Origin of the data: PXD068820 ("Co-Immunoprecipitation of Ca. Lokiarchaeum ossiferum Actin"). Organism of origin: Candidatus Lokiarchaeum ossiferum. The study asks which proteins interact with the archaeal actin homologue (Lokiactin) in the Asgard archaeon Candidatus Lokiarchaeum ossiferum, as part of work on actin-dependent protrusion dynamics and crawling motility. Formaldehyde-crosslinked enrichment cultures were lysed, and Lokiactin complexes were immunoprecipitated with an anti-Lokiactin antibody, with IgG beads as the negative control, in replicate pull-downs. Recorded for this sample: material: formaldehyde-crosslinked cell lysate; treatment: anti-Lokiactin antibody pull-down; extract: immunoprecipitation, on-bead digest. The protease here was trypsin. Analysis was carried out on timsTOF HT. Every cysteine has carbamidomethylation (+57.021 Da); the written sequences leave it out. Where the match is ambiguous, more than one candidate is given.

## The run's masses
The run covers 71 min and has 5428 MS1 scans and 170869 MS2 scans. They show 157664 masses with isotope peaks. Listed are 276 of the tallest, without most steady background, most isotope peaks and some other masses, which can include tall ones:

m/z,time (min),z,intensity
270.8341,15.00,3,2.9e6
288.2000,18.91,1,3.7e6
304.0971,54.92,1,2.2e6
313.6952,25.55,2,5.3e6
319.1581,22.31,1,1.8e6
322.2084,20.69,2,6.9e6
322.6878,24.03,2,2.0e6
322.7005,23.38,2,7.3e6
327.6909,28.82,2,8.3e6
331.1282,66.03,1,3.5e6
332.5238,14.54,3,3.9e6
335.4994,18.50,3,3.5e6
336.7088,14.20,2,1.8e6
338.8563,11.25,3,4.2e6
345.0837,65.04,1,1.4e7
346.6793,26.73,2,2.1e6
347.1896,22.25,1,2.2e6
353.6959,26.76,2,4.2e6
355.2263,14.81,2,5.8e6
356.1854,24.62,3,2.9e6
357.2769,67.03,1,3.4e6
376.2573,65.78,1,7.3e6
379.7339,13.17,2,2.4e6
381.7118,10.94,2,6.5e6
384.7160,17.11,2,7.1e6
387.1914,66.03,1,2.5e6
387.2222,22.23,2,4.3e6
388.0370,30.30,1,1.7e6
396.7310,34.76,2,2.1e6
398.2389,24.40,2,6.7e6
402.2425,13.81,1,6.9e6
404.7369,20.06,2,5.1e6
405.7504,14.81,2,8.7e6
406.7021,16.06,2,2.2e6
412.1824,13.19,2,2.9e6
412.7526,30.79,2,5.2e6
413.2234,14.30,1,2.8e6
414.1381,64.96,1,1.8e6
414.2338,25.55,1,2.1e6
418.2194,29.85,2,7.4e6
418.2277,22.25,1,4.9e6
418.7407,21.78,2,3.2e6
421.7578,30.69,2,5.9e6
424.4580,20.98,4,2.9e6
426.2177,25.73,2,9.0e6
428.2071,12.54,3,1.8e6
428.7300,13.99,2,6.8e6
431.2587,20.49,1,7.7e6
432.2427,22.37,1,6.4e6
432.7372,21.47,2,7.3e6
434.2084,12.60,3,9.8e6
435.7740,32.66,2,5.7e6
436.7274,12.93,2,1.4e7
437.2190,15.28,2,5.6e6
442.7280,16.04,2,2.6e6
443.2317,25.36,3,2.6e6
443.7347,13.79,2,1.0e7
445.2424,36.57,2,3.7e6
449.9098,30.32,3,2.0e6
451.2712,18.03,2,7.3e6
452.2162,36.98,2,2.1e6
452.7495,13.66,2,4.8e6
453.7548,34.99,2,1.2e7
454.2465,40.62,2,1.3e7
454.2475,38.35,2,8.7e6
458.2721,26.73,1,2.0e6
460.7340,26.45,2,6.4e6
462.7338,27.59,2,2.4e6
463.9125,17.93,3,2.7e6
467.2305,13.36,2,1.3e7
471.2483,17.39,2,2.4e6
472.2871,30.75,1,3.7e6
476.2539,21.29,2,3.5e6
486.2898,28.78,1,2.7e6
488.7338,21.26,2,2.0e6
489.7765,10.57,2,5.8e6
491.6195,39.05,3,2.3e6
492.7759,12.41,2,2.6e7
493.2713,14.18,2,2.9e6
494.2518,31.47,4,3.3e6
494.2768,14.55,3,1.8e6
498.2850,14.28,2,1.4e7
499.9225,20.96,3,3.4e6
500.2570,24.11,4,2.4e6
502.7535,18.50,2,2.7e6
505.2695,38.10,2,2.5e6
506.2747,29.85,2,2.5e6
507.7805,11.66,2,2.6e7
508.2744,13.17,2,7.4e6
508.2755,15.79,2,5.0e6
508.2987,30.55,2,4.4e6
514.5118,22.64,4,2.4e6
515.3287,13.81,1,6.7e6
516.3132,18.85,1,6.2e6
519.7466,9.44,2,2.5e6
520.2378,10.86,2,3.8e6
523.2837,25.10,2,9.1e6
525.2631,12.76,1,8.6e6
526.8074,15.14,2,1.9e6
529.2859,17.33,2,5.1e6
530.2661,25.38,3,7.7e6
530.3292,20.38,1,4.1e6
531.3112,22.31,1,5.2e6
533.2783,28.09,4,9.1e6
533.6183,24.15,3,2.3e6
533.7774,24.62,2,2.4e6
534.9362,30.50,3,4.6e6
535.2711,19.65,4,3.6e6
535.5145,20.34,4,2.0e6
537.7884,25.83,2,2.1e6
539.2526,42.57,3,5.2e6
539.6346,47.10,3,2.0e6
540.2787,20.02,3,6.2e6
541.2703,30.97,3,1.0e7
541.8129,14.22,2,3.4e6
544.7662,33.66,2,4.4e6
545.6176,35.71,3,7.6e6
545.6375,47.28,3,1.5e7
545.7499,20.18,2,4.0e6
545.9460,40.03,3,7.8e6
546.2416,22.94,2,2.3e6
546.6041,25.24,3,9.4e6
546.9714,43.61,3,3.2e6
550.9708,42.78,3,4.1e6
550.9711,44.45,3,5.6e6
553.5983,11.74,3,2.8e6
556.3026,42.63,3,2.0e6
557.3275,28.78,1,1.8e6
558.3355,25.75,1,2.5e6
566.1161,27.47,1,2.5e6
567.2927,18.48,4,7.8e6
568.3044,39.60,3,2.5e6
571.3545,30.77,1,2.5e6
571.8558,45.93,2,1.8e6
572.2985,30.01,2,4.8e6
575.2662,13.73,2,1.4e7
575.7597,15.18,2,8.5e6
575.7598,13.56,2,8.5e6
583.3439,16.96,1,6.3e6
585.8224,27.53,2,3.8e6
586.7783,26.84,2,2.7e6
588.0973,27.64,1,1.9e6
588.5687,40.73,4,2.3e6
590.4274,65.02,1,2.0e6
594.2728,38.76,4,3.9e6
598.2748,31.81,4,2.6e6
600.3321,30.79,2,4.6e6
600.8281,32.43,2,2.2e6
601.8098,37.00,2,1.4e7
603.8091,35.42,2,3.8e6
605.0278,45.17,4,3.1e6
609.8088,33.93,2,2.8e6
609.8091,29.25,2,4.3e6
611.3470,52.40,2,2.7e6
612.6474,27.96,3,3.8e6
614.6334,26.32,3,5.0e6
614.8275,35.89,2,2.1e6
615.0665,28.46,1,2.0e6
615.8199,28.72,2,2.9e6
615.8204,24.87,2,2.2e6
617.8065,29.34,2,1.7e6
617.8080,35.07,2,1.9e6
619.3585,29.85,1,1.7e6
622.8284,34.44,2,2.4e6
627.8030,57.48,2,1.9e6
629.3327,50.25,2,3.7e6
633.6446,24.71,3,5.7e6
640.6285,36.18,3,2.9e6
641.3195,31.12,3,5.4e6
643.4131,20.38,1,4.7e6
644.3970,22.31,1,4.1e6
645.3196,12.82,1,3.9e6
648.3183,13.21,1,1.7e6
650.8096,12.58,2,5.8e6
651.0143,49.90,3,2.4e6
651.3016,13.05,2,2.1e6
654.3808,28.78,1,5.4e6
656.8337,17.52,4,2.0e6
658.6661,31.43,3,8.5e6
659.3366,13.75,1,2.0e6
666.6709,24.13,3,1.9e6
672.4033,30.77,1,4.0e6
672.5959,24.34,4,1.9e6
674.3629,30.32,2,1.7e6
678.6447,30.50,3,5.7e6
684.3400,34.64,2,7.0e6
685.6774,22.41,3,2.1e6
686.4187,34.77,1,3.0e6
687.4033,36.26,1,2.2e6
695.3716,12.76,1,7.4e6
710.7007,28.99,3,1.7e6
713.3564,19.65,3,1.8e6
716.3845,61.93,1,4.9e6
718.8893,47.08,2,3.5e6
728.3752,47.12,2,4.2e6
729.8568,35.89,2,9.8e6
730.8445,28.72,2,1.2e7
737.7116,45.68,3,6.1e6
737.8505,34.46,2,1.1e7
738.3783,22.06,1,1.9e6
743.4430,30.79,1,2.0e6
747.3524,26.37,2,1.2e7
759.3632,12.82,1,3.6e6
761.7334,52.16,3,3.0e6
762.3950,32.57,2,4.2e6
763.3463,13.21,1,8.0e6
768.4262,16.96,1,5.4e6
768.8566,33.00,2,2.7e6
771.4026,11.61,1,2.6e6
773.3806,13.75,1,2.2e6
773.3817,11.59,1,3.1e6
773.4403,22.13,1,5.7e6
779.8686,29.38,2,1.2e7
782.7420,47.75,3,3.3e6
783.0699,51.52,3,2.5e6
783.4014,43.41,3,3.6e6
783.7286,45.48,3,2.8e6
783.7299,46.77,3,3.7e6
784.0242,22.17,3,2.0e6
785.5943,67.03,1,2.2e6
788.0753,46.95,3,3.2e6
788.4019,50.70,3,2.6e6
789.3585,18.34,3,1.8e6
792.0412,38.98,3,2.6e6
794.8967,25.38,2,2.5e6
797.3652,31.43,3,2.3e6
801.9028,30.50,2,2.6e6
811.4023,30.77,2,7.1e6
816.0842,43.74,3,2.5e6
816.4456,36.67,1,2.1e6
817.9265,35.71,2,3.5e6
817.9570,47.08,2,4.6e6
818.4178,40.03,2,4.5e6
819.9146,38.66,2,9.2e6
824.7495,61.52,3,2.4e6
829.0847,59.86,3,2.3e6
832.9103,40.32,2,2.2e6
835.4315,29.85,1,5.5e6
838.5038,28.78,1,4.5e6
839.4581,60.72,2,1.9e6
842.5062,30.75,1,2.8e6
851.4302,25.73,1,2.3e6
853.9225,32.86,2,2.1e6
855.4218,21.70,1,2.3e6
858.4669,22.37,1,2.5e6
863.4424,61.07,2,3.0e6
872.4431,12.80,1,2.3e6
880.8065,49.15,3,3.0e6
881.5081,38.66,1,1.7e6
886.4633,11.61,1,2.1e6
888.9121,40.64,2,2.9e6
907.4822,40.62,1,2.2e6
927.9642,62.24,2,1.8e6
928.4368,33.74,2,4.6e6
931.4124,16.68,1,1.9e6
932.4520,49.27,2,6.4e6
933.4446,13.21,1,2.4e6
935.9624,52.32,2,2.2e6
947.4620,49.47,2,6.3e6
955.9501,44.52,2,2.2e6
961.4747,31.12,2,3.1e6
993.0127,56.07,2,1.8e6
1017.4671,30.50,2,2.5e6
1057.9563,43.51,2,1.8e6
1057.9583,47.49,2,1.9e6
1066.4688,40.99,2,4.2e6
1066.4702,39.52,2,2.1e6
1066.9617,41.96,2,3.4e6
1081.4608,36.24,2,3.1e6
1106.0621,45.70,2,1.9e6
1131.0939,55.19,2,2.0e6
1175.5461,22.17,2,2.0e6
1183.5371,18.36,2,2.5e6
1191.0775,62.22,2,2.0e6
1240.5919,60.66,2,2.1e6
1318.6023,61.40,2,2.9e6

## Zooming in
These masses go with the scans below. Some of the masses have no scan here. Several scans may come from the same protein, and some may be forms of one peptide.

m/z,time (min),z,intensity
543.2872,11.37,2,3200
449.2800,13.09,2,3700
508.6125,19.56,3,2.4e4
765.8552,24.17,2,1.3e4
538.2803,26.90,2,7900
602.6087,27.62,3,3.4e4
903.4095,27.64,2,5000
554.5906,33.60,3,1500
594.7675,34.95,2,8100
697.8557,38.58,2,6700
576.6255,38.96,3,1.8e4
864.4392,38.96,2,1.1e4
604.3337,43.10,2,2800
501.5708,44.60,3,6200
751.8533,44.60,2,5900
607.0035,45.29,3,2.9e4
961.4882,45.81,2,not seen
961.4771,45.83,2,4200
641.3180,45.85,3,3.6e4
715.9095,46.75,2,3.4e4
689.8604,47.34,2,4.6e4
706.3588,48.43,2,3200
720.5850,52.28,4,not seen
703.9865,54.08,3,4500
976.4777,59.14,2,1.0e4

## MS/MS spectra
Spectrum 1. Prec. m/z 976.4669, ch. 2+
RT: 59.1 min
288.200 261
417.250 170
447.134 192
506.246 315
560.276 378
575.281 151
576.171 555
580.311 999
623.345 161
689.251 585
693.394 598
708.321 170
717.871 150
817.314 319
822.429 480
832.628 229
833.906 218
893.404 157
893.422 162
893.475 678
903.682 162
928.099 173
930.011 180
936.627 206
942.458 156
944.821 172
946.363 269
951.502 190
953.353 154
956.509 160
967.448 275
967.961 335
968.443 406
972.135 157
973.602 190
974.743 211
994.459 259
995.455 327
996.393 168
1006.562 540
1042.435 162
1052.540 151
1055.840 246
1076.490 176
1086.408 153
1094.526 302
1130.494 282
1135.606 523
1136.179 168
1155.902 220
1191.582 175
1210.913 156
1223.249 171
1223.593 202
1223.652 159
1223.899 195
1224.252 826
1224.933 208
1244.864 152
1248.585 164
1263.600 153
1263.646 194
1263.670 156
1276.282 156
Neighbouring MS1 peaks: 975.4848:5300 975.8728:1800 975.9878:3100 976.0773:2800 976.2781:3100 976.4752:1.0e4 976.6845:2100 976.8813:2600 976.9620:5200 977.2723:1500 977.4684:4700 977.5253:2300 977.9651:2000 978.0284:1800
Proposed sequence: NGDCELQELAEIYEIR
ID confidence: 0.99
From: NAD(P)H-quinone oxidoreductase subunit I, chloroplastic (NEF87_001209, A0ABY6HR14)
Marked peaks: y2 = 288.20; y3 = 417.25; y4 = 580.31; y5 = 693.39; y6 = 822.43; y7 = 893.48; y8 = 1006.56; y9 = 1135.61; y10 = 1263.65; b4 = 447.13; b5 = 576.17; b6 = 689.25; b7 = 817.31; b8 = 946.36; b10 = 1130.49; b9-NH3 = 1042.44; prec-H2O++ = 967.45; prec-NH3++ = 967.96

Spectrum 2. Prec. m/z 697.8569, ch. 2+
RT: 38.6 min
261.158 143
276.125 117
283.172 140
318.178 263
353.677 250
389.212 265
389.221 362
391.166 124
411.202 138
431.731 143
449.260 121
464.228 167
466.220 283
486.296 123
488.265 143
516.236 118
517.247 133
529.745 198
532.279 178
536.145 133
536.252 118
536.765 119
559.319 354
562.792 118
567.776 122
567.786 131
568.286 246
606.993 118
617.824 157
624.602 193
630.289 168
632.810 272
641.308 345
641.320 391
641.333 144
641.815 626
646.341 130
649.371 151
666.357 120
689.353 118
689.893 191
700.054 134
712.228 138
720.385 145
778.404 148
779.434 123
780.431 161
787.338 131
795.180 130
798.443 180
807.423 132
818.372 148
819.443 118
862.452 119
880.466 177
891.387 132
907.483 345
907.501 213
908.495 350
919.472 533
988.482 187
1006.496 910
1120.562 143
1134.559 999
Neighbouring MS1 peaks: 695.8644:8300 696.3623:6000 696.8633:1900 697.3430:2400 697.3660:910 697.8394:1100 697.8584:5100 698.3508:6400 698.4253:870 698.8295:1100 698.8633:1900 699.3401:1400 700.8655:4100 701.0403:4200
Proposed sequence: IFGASGGVM[Oxidation]EAALR
ID confidence: 0.99
From: NAD(P)H-quinone oxidoreductase subunit I, chloroplastic (NEF87_001209, A0ABY6HR14)
Marked peaks: y5 = 559.32; y8 = 862.45; y8++ = 431.73; y9 = 919.47; y10 = 1006.50; y12 = 1134.56; y12++ = 567.79; y13++ = 641.32; b2 = 261.16; b3 = 318.18; b4 = 389.22; b8 = 689.35; y10-H2O = 988.48; y13-NH3++ = 632.81; b9-H2O = 818.37

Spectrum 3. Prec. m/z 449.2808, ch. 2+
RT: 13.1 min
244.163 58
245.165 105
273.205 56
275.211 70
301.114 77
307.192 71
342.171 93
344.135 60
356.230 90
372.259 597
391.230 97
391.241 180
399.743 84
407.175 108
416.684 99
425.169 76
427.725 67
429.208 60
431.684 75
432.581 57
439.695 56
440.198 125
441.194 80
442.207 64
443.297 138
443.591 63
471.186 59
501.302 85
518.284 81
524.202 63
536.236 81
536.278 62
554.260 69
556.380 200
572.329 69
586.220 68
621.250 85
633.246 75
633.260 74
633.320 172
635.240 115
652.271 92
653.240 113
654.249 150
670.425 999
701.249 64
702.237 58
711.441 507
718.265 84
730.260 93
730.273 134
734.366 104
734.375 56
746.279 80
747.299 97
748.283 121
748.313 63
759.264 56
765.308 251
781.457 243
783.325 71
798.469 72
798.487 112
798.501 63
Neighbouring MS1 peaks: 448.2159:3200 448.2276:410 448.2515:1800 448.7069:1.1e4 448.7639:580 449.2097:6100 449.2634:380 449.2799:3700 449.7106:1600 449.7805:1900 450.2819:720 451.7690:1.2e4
Proposed sequence: VQNIAPKK
ID confidence: 0.99
From: CR-type domain-containing protein (NEF87_000991, A0ABY6HMQ9)
Marked peaks: y2 = 275.21; y3 = 372.26; y4 = 443.30; y5 = 556.38; y6 = 670.43; y7 = 798.49; y7++ = 399.74; b3 = 342.17; y7-NH3 = 781.46; y7-NH3++ = 391.23

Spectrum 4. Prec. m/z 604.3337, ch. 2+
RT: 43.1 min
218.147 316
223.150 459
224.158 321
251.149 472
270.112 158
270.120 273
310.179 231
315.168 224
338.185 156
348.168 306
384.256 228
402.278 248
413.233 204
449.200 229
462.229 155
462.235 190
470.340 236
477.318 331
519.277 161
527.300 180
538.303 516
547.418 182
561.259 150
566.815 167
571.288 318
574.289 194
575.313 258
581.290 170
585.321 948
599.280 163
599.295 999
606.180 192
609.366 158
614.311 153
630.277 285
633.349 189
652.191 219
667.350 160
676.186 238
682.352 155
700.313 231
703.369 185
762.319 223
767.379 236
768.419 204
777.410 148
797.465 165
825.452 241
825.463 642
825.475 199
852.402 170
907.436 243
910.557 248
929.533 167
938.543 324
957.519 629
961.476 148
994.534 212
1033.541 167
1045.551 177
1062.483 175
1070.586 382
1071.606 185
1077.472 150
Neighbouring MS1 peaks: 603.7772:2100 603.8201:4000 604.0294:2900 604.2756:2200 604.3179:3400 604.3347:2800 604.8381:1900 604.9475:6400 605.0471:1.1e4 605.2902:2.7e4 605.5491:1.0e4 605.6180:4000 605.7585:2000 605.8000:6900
Proposed sequence: HISNFILLHN
ID confidence: 0.99
From: 2-succinyl-6-hydroxy-2, 4-cyclohexadiene-1-carboxylate synthase (NEF87_004572, A0ABY6HXN9)
Marked peaks: y2 = 270.12; y5 = 609.37; y8 = 957.52; y9 = 1070.59; b2 = 251.15; b3 = 338.19; b5 = 599.30; b7 = 825.46; b7++ = 413.23; b8 = 938.54; b9++ = 538.30; y9-NH3++ = 527.30; b5-H2O = 581.29; a7 = 797.47; internal ISN = 315.17; internal ISNF = 462.24; internal ILLH = 477.32

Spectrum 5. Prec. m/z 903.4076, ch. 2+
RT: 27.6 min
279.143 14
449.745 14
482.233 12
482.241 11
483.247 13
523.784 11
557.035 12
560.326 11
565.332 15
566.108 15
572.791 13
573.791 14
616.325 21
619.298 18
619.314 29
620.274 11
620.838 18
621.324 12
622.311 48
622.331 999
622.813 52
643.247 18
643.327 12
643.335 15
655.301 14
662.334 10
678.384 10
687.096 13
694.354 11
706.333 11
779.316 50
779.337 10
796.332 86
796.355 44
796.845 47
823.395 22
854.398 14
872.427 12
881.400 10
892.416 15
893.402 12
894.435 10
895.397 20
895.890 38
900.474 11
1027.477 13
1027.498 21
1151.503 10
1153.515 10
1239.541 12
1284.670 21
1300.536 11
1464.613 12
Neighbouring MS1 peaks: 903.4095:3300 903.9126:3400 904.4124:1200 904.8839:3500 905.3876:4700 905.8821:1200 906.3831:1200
Proposed sequence: TIHESSCVLCGQCVR
ID confidence: 0.90
From: NAD(P)H-quinone oxidoreductase subunit I, chloroplastic (NEF87_001209, A0ABY6HR14)
Marked peaks: y5 = 619.30; y6 = 779.34; y7 = 892.42; y9 = 1151.50; y13++ = 796.33; b6 = 655.30; b9 = 1027.50

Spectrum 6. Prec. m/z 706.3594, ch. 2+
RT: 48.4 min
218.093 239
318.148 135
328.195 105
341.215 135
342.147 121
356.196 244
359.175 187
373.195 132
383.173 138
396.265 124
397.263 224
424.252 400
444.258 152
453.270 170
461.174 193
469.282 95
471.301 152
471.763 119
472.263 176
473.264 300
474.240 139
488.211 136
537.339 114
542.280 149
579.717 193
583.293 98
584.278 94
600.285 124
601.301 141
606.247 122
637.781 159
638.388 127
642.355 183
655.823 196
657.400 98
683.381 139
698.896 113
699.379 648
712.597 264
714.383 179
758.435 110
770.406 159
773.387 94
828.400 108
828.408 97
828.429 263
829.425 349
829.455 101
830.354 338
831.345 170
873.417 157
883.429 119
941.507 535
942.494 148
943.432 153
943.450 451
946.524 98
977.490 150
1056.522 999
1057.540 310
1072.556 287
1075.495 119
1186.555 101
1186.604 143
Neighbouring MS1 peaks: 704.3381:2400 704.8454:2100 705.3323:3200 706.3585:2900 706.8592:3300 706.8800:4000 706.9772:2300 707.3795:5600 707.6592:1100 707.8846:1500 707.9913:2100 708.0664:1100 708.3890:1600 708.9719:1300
Proposed sequence: AGNIILDEEYFK
ID confidence: 0.90
From: 2-succinyl-6-hydroxy-2, 4-cyclohexadiene-1-carboxylate synthase (NEF87_004572, A0ABY6HXN9)
Marked peaks: y6 = 830.35; y7 = 943.43; y8 = 1056.52; b4 = 356.20; b5 = 469.28; a4 = 328.20

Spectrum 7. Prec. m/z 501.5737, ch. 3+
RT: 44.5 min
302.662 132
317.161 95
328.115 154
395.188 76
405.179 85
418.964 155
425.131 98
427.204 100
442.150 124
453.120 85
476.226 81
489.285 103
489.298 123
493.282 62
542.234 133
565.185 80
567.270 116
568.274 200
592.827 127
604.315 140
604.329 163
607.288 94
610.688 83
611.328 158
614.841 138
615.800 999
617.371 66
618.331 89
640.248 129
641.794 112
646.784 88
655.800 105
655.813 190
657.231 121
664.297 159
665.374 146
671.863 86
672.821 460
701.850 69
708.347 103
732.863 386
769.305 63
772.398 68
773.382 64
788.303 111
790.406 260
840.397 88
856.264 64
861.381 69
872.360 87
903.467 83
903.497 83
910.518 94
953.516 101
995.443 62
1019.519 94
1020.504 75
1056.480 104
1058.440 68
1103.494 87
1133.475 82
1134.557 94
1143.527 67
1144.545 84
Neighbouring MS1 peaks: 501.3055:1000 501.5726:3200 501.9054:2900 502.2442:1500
Proposed sequence: SANPDDIWDRWK
ID confidence: 0.99
From: CR-type domain-containing protein (NEF87_000991, A0ABY6HMQ9)
Marked peaks: y3 = 489.30; y4 = 604.32; y4++ = 302.66; y5 = 790.41; y6 = 903.50; y8++ = 567.27; y9++ = 615.80; y10++ = 672.82; y11++ = 708.35; y5-H2O = 772.40; y5-NH3 = 773.38; y9-NH3++ = 607.29; y10-NH3++ = 664.30; internal PDD = 328.12

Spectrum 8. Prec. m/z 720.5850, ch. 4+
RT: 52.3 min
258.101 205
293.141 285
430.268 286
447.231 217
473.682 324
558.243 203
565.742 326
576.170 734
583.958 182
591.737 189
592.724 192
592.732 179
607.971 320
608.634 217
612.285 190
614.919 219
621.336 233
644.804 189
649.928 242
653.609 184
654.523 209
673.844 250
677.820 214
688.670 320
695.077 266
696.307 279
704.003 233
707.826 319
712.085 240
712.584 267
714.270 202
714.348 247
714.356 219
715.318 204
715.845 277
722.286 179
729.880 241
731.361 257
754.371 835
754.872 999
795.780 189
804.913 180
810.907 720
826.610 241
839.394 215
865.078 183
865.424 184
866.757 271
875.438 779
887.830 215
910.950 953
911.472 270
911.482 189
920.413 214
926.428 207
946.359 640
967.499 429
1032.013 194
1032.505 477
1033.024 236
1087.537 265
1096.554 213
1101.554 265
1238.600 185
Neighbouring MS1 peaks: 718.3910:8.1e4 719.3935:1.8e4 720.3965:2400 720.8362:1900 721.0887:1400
Proposed sequence: NGDCELQELAEIYEIRDHQFQGSK
ID confidence: 0.90
From: NAD(P)H-quinone oxidoreductase subunit I, chloroplastic (NEF87_001209, A0ABY6HR14)
Marked peaks: y12++ = 754.37; y13++ = 810.91; y14++ = 875.44; y14+++ = 583.96; y15++ = 910.95; y16++ = 967.50; y17++ = 1032.01; y21+++ = 865.08; y22++++ = 677.82; b5 = 576.17; b8 = 946.36; y18-NH3++ = 1087.54; y12++ iso1 = 754.87

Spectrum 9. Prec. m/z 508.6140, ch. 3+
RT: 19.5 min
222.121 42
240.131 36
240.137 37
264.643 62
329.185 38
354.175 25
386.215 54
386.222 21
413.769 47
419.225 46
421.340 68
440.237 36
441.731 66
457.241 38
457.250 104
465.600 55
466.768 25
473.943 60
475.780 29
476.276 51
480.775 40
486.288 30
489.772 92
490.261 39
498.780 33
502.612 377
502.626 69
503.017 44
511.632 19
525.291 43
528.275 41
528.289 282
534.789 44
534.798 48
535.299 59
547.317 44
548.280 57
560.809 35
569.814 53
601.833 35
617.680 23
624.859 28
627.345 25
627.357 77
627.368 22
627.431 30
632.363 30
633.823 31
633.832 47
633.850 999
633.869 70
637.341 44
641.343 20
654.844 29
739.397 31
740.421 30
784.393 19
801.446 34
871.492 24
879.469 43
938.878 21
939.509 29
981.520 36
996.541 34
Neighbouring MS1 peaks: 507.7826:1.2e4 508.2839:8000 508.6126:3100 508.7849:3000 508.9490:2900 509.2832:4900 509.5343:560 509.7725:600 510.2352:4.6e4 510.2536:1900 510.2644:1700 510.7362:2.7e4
Proposed sequence: no peptide assigned

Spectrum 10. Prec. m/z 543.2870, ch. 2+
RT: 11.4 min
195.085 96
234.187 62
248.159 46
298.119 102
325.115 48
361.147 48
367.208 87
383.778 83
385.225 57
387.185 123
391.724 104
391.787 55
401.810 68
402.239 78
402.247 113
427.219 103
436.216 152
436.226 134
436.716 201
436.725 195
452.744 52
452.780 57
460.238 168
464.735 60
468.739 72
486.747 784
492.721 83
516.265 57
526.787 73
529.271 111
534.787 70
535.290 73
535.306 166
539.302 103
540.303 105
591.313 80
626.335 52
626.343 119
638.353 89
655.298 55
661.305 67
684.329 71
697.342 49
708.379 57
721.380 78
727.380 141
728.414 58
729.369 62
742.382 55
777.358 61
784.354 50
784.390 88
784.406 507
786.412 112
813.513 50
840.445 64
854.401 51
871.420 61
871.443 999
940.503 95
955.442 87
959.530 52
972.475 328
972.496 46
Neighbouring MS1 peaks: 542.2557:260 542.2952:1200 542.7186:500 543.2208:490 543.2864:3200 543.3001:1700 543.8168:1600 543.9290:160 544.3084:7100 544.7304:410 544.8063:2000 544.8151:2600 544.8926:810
Proposed sequence: ITSGTSHQVR
ID confidence: 0.99
From: Metalloprotease TldD/E C-terminal domain-containing protein (NEF87_003203, A0ABY6HTS7)
Marked peaks: y3 = 402.25; y4 = 539.30; y5 = 626.34; y6 = 727.38; y7 = 784.41; y8 = 871.44; y8++ = 436.23; y9 = 972.50; y9++ = 486.75; b5 = 460.24; b7 = 684.33; y3-NH3 = 385.23; y8-NH3 = 854.40; y8-H2O++ = 427.22; y9-NH3 = 955.44; b6-H2O = 529.27

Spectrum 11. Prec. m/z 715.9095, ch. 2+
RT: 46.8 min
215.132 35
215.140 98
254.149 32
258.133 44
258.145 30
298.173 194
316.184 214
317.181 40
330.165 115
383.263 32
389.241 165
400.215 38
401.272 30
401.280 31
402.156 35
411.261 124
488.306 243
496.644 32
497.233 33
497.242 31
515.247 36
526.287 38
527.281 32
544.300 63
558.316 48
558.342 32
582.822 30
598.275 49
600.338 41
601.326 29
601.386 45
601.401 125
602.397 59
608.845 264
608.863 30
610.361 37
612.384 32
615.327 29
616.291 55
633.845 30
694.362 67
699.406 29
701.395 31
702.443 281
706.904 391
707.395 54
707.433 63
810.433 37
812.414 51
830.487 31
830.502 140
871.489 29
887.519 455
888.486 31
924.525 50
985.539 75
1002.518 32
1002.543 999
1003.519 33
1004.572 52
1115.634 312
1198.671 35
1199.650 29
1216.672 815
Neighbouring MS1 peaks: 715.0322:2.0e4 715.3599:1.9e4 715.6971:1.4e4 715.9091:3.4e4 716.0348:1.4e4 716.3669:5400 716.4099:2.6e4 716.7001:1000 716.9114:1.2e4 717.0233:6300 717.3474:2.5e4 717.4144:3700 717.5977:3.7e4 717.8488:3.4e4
Proposed sequence: TITIDGQTIVLEK
ID confidence: 0.99
From: NAD(P)H-quinone oxidoreductase subunit I, chloroplastic (NEF87_001209, A0ABY6HR14)
Marked peaks: y3 = 389.24; y4 = 488.31; y5 = 601.39; y6 = 702.44; y7 = 830.50; y8 = 887.52; y9 = 1002.54; y10 = 1115.63; y10++ = 558.32; y11 = 1216.67; y11++ = 608.85; b2 = 215.14; b3 = 316.18; b5 = 544.30; b6 = 601.33; y2-H2O = 258.15; y9-NH3 = 985.54; y11-H2O = 1198.67; y11-NH3 = 1199.65; y11-NH3++ = 600.34; b3-H2O = 298.17; b4-H2O = 411.26; b5-H2O = 526.29; b8-H2O = 812.41; prec-H2O++ = 706.90; prec-NH3++ = 707.40; internal TID = 330.17

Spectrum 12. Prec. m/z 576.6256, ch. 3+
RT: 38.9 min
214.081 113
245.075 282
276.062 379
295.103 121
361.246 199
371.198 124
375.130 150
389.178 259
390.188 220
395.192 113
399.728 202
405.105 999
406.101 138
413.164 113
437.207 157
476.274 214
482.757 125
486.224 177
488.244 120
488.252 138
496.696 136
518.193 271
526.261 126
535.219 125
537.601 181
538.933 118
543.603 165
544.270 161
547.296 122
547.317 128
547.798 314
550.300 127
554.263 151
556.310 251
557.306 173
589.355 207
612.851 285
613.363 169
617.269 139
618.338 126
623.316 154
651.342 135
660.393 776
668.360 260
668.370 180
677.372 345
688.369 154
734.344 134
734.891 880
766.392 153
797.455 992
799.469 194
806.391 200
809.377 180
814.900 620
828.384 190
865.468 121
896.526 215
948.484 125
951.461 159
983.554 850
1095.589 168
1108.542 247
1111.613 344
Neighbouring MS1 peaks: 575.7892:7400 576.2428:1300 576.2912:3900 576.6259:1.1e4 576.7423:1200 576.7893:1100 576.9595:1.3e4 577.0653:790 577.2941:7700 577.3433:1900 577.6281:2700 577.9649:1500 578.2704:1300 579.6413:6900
Proposed sequence: VCDEIQSVHAIDLTK
ID confidence: 0.99
From: NAD(P)H-quinone oxidoreductase subunit I, chloroplastic (NEF87_001209, A0ABY6HR14)
Marked peaks: y3 = 361.25; y4 = 476.27; y5 = 589.36; y6 = 660.39; y7 = 797.46; y8 = 896.53; y9 = 983.55; y10 = 1111.61; y10++ = 556.31; y11++ = 612.85; y12++ = 677.37; y13++ = 734.89; y14++ = 814.90; y14+++ = 543.60; b3 = 375.13; b5 = 617.27; y10-H2O++ = 547.30; y10-NH3++ = 547.80; y12-H2O++ = 668.37; y14-NH3++ = 806.39; internal DE = 245.08; internal CDE = 405.11; internal DEIQ = 486.22; internal CDEI = 518.19

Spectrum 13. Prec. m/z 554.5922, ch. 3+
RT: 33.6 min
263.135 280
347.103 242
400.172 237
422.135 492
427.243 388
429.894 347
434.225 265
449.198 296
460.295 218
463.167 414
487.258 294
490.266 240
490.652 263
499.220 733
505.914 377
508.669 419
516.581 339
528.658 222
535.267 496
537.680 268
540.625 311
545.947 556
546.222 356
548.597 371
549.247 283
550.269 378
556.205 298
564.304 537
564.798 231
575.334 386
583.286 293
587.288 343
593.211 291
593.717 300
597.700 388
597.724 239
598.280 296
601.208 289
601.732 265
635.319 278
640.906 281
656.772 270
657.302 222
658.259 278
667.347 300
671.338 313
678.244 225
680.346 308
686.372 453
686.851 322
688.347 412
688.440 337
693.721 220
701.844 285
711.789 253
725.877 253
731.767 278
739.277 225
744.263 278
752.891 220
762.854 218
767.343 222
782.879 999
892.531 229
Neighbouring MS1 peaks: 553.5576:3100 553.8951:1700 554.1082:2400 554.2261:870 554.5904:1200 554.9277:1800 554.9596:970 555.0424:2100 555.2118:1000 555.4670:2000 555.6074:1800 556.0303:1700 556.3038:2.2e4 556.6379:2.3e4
Proposed sequence: ECAQHGEFQDIISK
ID confidence: 0.90
From: 7,8-dihydro-6-hydroxymethylpterin dimethyltransferase (NEF87_003027, A0ABY6HT98)
Marked peaks: y5 = 575.33; y8++ = 490.27; y10++ = 587.29; y12++ = 686.85; b10++ = 601.73; b11++ = 658.26; y6-NH3 = 686.37; b10-NH3++ = 593.21; prec-H2O+++ = 548.60; b10-NH3++ iso1 = 593.72

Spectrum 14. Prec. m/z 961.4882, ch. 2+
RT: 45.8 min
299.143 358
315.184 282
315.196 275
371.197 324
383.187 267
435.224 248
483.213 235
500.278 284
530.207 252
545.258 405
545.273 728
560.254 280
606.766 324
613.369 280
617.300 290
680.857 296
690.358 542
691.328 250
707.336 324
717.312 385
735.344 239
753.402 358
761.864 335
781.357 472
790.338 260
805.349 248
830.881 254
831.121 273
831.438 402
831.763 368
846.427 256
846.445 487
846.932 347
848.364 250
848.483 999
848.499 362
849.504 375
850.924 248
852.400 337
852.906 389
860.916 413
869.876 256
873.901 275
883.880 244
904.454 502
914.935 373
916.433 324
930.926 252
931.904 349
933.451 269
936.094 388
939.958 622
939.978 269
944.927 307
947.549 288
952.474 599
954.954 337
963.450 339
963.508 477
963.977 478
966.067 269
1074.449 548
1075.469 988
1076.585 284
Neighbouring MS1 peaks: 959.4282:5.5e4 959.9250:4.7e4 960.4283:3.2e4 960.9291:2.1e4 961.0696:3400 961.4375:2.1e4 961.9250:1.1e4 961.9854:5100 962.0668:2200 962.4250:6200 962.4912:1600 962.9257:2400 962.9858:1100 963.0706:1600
Proposed sequence: TEWKGDEEVPFAATLTK
ID confidence: 0.99
From: CR-type domain-containing protein (NEF87_000991, A0ABY6HMQ9)
Marked peaks: y8 = 848.48; y9 = 947.55; y10 = 1076.59; y14++ = 753.40; y15++ = 846.43; b4 = 545.27; b6 = 717.31; b9 = 1074.45; b14++ = 781.36; prec-H2O++ = 952.47; y15++ iso1 = 846.93

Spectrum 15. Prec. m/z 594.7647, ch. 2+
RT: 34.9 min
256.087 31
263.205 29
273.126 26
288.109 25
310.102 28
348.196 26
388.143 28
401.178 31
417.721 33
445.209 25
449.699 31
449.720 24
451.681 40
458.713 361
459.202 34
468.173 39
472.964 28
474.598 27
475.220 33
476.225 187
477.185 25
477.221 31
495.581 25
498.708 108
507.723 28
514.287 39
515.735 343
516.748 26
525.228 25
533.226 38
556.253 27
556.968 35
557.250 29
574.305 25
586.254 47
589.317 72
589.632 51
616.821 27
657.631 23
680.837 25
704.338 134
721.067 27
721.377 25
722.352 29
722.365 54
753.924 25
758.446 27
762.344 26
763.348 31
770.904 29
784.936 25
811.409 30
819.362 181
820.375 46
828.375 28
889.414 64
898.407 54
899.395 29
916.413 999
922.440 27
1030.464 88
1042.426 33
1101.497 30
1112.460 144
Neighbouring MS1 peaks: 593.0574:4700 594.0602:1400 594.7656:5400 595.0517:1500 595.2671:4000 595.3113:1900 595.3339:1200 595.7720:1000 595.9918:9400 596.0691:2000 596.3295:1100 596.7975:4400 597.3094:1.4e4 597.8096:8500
Relative to scan 7, this peptide measures about 314.18 Da lighter. Shifted by that mass, divided by the ion's charge: scan 7's y5 to 476.23 (y3 here), y6 to 589.32 (y4 here), y9++ to 458.71 (y7++ here), y10++ to 515.74 (y8++ here).
Proposed sequence: SANPDDIWDR
ID confidence: 0.99
From: CR-type domain-containing protein (NEF87_000991, A0ABY6HMQ9)
Marked peaks: y3 = 476.23; y4 = 589.32; y5 = 704.34; y6 = 819.36; y7 = 916.41; y7++ = 458.71; y8 = 1030.46; y8++ = 515.74; y9 = 1101.50; b8 = 899.40; y3-NH3 = 459.20; y6-H2O++ = 401.18; y7-H2O = 898.41; y7-H2O++ = 449.70; b5-NH3 = 468.17; prec-NH3++ = 586.25

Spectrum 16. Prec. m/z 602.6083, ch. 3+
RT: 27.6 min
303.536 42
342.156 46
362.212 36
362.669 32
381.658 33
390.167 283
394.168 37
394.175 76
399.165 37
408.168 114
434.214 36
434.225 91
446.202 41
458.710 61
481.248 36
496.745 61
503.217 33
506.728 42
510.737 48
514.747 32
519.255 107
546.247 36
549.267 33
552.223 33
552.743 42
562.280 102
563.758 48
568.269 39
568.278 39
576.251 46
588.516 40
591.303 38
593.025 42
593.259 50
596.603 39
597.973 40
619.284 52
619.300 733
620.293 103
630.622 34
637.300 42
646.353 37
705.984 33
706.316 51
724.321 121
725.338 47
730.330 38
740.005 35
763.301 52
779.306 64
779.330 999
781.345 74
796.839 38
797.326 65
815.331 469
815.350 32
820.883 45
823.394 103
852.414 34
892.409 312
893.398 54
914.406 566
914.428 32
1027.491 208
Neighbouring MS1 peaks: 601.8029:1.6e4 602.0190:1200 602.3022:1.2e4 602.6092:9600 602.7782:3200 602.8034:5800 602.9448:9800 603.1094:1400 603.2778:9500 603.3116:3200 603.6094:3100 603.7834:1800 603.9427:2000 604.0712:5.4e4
The same neutral mass as scan 5, in a different charge state and at about the same time. Recurring here: that scan's b9, y5, y6 and y7.
Proposed sequence: TIHESSCVLCGQCVR
ID confidence: 0.99
From: NAD(P)H-quinone oxidoreductase subunit I, chloroplastic (NEF87_001209, A0ABY6HR14)
Marked peaks: y3 = 434.21; y4 = 562.28; y5 = 619.30; y6 = 779.33; y6++ = 390.17; y7 = 892.41; y9++ = 576.25; b4 = 481.25; b5 = 568.27; b7 = 815.33; b7++ = 408.17; b8 = 914.41; b9 = 1027.49; y6-NH3++ = 381.66; b6-H2O = 637.30; b7-H2O = 797.33; b7-H2O++ = 399.17; prec-H2O+++ = 596.60

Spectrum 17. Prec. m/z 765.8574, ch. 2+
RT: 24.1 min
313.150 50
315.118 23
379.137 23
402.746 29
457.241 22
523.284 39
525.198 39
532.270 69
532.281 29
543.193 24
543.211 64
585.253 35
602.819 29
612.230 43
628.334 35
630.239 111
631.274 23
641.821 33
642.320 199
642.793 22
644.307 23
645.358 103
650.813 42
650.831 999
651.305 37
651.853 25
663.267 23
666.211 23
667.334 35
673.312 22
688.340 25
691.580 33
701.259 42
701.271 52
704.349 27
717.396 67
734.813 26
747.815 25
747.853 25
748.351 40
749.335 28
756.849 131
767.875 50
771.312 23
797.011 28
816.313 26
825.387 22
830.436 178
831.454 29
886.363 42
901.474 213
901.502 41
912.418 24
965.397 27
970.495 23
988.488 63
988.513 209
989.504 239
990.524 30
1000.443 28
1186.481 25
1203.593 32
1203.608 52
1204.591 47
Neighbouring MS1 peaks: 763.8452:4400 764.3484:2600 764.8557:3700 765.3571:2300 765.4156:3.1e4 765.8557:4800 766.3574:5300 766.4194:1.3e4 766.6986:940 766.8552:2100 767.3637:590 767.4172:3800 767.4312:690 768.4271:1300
Proposed sequence: DDPSQSANALGEAQK
ID confidence: 0.75
Alternative assignments: anything else - 0.25
Marked peaks: y5 = 532.27; y6 = 645.36; y8 = 830.44; y9 = 901.47; y10 = 988.51; y12 = 1203.59; y13++ = 650.83; b5 = 543.21; b6 = 630.24; b7 = 701.27; b9 = 886.36; y4-H2O = 457.24; y6-NH3 = 628.33; y10-H2O = 970.50; y13-H2O++ = 641.82; y13-NH3++ = 642.32; b5-H2O = 525.20; b6-H2O = 612.23; prec-H2O++ = 756.85; internal PSQ = 313.15; y12 iso1 = 1204.59

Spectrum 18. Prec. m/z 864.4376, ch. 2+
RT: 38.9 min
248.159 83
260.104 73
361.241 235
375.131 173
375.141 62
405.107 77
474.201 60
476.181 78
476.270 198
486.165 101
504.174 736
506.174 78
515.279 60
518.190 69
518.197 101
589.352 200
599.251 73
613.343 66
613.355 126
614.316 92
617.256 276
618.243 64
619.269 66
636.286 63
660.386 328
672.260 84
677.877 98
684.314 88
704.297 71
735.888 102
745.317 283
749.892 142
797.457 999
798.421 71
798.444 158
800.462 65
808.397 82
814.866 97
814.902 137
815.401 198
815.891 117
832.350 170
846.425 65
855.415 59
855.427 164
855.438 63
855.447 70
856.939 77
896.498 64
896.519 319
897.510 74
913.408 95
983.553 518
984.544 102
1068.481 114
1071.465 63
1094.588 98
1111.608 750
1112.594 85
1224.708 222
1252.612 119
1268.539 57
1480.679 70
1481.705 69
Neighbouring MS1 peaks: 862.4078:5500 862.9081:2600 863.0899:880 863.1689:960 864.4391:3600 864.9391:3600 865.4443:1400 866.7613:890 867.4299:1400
Same neutral mass as scan 12, at another charge and at about the same time. The peaks in common include scan 12's y4, y5, y6, y7, y8, y9, y10 and y14++.
Proposed sequence: VCDEIQSVHAIDLTK
ID confidence: 0.99
From: NAD(P)H-quinone oxidoreductase subunit I, chloroplastic (NEF87_001209, A0ABY6HR14)
Marked peaks: y2 = 248.16; y3 = 361.24; y4 = 476.27; y5 = 589.35; y6 = 660.39; y7 = 797.46; y8 = 896.52; y9 = 983.55; y10 = 1111.61; y11 = 1224.71; y14++ = 814.90; b2 = 260.10; b3 = 375.13; b4 = 504.17; b5 = 617.26; b6 = 745.32; b7 = 832.35; b9 = 1068.48; b11 = 1252.61; b12++ = 684.31; y10-NH3 = 1094.59; b4-H2O = 486.17; b5-H2O = 599.25; b8-H2O = 913.41; a4 = 476.18; prec-H2O++ = 855.43; internal CDE = 405.11; internal CDEI = 518.19; y14++ iso1 = 815.40

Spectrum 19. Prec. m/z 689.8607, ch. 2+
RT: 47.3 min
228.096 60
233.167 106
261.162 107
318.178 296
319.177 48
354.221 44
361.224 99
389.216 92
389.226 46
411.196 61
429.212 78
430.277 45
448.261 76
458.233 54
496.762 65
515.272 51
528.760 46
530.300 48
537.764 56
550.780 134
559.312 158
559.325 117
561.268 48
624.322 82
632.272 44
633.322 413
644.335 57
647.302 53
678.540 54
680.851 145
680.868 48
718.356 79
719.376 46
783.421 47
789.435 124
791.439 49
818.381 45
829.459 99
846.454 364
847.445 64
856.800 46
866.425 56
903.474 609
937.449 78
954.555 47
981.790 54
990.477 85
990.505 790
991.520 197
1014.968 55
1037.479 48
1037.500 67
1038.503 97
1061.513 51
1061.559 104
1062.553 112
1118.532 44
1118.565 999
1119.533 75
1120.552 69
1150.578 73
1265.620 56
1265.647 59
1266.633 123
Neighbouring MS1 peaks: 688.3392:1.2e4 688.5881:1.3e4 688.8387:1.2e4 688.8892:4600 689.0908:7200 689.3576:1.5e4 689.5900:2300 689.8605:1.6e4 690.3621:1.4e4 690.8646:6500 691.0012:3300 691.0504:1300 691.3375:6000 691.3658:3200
Relative to scan 2, the neutral mass is about 15.99 Da lighter. Recurring here: that scan's b2, b3, b4 and y5. Shifted by that mass, divided by the ion's charge: scan 2's y8 to 846.45, y9 to 903.47, y10 to 990.51, y12 to 1118.57, y13++ to 633.32.
Proposed sequence: IFGASGGVMEAALR
ID confidence: 0.99
From: NAD(P)H-quinone oxidoreductase subunit I, chloroplastic (NEF87_001209, A0ABY6HR14)
Marked peaks: y4 = 430.28; y5 = 559.33; y7 = 789.44; y8 = 846.45; y9 = 903.47; y10 = 990.51; y11 = 1061.56; y12 = 1118.57; y13 = 1265.62; y13++ = 633.32; b2 = 261.16; b3 = 318.18; b4 = 389.22; y12-H2O++ = 550.78; y13-H2O++ = 624.32; b5-H2O = 458.23; a2 = 233.17; a4 = 361.22; prec-H2O++ = 680.85

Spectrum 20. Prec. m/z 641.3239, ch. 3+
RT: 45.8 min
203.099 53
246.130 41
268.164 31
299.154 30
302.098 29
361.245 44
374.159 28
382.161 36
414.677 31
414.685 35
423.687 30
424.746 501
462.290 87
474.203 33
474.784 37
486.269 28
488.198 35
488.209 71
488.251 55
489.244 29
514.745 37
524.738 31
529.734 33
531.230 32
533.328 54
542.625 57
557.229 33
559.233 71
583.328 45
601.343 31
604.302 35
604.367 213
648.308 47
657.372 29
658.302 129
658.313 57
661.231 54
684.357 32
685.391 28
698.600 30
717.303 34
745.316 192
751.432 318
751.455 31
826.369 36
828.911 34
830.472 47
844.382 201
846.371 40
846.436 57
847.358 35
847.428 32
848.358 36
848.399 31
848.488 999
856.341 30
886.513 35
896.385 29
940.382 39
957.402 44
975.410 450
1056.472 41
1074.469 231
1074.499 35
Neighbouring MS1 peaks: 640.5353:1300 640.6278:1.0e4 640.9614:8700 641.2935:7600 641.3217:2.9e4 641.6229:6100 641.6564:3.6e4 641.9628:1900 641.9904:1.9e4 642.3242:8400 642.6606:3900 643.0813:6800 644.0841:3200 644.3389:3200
Same neutral mass as scan 14, at another charge and at about the same time. Shared peaks include that scan's b9, y8 and y15++.
Proposed sequence: TEWKGDEEVPFAATLTK
ID confidence: 0.99
From: CR-type domain-containing protein (NEF87_000991, A0ABY6HMQ9)
Marked peaks: y3 = 361.25; y4 = 462.29; y5 = 533.33; y6 = 604.37; y7 = 751.43; y8 = 848.49; y8++ = 424.75; y15++ = 846.44; b7 = 846.37; b7++ = 423.69; b8 = 975.41; b8++ = 488.21; b9 = 1074.47; y8-H2O = 830.47; b7-H2O++ = 414.68; b8-H2O = 957.40; b9-H2O = 1056.47; b15-H2O++ = 828.91; a2 = 203.10; internal GDE = 302.10; internal PFAAT = 488.25

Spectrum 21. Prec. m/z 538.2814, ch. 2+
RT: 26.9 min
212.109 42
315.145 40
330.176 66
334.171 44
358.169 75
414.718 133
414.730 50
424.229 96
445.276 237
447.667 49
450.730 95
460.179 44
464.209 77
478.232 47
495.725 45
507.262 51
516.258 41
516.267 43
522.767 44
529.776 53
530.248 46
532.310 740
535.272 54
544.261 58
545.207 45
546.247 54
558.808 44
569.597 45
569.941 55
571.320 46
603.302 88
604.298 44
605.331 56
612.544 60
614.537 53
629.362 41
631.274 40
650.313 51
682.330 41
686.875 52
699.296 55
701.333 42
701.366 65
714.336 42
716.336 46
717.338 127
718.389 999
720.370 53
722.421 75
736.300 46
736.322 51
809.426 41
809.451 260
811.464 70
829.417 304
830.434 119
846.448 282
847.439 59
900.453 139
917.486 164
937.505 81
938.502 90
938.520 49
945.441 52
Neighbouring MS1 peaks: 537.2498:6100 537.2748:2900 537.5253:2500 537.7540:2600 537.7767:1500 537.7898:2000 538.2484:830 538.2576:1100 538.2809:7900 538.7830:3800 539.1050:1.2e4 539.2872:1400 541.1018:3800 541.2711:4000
Proposed sequence: ASAQWSGQIK
ID confidence: 0.99
From: Crotonobetainyl-CoA reductase (NEF87_000713, A0ABY6HLN8)
Marked peaks: y4 = 445.28; y5 = 532.31; y6 = 718.39; y7 = 846.45; y8 = 917.49; b4 = 358.17; b5 = 544.26; b6 = 631.27; y6-NH3 = 701.37; y7-NH3 = 829.42; y7-H2O++ = 414.72; y8-NH3 = 900.45; y8-NH3++ = 450.73; a4 = 330.18; a5 = 516.26; prec-NH3++ = 529.78; internal QW = 315.15

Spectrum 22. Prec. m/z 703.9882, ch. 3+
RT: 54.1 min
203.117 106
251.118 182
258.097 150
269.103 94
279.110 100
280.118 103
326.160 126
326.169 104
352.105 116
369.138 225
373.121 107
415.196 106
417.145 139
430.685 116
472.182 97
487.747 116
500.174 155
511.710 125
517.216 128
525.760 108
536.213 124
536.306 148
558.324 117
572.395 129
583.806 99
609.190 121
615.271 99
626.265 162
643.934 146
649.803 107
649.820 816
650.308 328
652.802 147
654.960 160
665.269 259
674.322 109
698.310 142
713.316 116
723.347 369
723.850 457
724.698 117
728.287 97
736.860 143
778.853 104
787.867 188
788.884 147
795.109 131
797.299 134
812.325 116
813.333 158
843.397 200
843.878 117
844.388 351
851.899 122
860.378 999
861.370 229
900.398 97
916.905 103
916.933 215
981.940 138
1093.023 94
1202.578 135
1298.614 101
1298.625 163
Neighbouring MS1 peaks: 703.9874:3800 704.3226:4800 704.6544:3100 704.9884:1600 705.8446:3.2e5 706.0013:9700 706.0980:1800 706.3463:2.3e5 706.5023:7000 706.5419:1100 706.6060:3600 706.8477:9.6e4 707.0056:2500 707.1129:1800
Proposed sequence: FMEQEFPDLIPHMSTCK
ID confidence: 0.90
From: NAD(P)H-quinone oxidoreductase subunit I, chloroplastic (NEF87_001209, A0ABY6HR14)
Marked peaks: y5 = 626.27; y7 = 860.38; y7++ = 430.69; y11 = 1298.63; y11++ = 649.82; y12++ = 723.35; y13++ = 787.87; y16++ = 981.94; y16+++ = 654.96; b4 = 536.21; b5 = 665.27; b6 = 812.33; b14++ = 851.90; y13-H2O++ = 778.85; y14-NH3++ = 843.40; a2 = 251.12; prec-NH3+++ = 698.31; internal PDL = 326.17; internal PDLIP = 536.31; y12++ iso1 = 723.85

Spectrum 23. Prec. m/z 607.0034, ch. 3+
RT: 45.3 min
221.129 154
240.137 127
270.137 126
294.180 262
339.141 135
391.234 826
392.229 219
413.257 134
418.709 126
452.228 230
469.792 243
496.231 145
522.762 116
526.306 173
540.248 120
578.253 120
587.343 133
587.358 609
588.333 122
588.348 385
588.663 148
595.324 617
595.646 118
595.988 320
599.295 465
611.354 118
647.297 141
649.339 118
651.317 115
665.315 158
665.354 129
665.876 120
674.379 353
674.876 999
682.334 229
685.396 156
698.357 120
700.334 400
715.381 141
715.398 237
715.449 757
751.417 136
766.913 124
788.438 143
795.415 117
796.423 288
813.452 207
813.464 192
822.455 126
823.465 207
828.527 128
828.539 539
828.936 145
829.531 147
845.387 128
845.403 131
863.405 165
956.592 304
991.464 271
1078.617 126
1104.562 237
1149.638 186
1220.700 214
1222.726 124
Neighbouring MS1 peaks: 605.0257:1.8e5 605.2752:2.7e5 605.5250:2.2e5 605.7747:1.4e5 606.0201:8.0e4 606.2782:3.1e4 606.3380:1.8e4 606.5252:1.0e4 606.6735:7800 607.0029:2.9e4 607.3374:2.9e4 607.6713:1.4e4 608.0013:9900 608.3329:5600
Proposed sequence: GHGSLFTYQIKPVPFK
ID confidence: 0.99
From: CR-type domain-containing protein (NEF87_000991, A0ABY6HMQ9)
Marked peaks: y2 = 294.18; y3 = 391.23; y5 = 587.36; y6 = 715.45; y7 = 828.54; y8 = 956.59; y10 = 1220.70; b4 = 339.14; b5 = 452.23; b6 = 599.30; b7 = 700.33; b8 = 863.41; b9 = 991.46; b9++ = 496.23; b10 = 1104.56; b12++ = 665.35; b7-H2O = 682.33; b8-H2O = 845.39; internal FTYQ = 540.25

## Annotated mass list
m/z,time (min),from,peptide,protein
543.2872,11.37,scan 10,ITSGTSHQVR,Metalloprotease TldD/E C-terminal domain-containing protein (A0ABY6HTS7)
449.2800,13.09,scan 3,VQNIAPKK,CR-type domain-containing protein (A0ABY6HMQ9)
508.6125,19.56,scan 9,no label,-
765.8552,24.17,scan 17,DDPSQSANALGEAQK (uncertain),-
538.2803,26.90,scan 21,ASAQWSGQIK,Crotonobetainyl-CoA reductase (A0ABY6HLN8)
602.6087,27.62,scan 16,TIHESSCVLCGQCVR,"NAD(P)H-quinone oxidoreductase subunit I, chloroplastic (A0ABY6HR14)"
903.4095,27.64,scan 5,TIHESSCVLCGQCVR,"NAD(P)H-quinone oxidoreductase subunit I, chloroplastic (A0ABY6HR14)"
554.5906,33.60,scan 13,ECAQHGEFQDIISK,"7,8-dihydro-6-hydroxymethylpterin dimethyltransferase (A0ABY6HT98)"
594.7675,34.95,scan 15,SANPDDIWDR,CR-type domain-containing protein (A0ABY6HMQ9)
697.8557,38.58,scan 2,IFGASGGVM[Oxidation]EAALR,"NAD(P)H-quinone oxidoreductase subunit I, chloroplastic (A0ABY6HR14)"
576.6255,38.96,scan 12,VCDEIQSVHAIDLTK,"NAD(P)H-quinone oxidoreductase subunit I, chloroplastic (A0ABY6HR14)"
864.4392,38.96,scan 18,VCDEIQSVHAIDLTK,"NAD(P)H-quinone oxidoreductase subunit I, chloroplastic (A0ABY6HR14)"
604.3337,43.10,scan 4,HISNFILLHN,"2-succinyl-6-hydroxy-2, 4-cyclohexadiene-1-carboxylate synthase (A0ABY6HXN9)"
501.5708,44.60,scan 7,SANPDDIWDRWK,CR-type domain-containing protein (A0ABY6HMQ9)
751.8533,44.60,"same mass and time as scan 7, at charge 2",SANPDDIWDRWK,CR-type domain-containing protein (A0ABY6HMQ9)
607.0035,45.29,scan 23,GHGSLFTYQIKPVPFK,CR-type domain-containing protein (A0ABY6HMQ9)
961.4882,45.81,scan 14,TEWKGDEEVPFAATLTK,CR-type domain-containing protein (A0ABY6HMQ9)
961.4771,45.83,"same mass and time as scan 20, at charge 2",TEWKGDEEVPFAATLTK,CR-type domain-containing protein (A0ABY6HMQ9)
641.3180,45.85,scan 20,TEWKGDEEVPFAATLTK,CR-type domain-containing protein (A0ABY6HMQ9)
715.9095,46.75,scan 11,TITIDGQTIVLEK,"NAD(P)H-quinone oxidoreductase subunit I, chloroplastic (A0ABY6HR14)"
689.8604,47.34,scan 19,IFGASGGVMEAALR,"NAD(P)H-quinone oxidoreductase subunit I, chloroplastic (A0ABY6HR14)"
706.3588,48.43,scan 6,AGNIILDEEYFK,"2-succinyl-6-hydroxy-2, 4-cyclohexadiene-1-carboxylate synthase (A0ABY6HXN9)"
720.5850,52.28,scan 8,NGDCELQELAEIYEIRDHQFQGSK,"NAD(P)H-quinone oxidoreductase subunit I, chloroplastic (A0ABY6HR14)"
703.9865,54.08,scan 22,FMEQEFPDLIPHMSTCK,"NAD(P)H-quinone oxidoreductase subunit I, chloroplastic (A0ABY6HR14)"
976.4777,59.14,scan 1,NGDCELQELAEIYEIR,"NAD(P)H-quinone oxidoreductase subunit I, chloroplastic (A0ABY6HR14)"

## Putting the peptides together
- Scans 1, 2, 5, 8, 11, 12, 16, 18, 19 and 22: 7 peptides of NAD(P)H-quinone oxidoreductase subunit I, chloroplastic (NEF87_001209, A0ABY6HR14). These scans cover residues 5-17, 106-129, 157-171, 185-199, 307-323 and 417-430 of its 579 residues.
- Scans 3, 7, 14, 15, 20 and 23: 5 peptides of CR-type domain-containing protein (NEF87_000991, A0ABY6HMQ9). These scans cover residues 8-19, 69-76, 99-115 and 219-234 of its 356 residues.
- Scans 4 and 6: 2 peptides of 2-succinyl-6-hydroxy-2, 4-cyclohexadiene-1-carboxylate synthase (NEF87_004572, A0ABY6HXN9). These scans cover residues 150-161 and 268-277 of its 277 residues.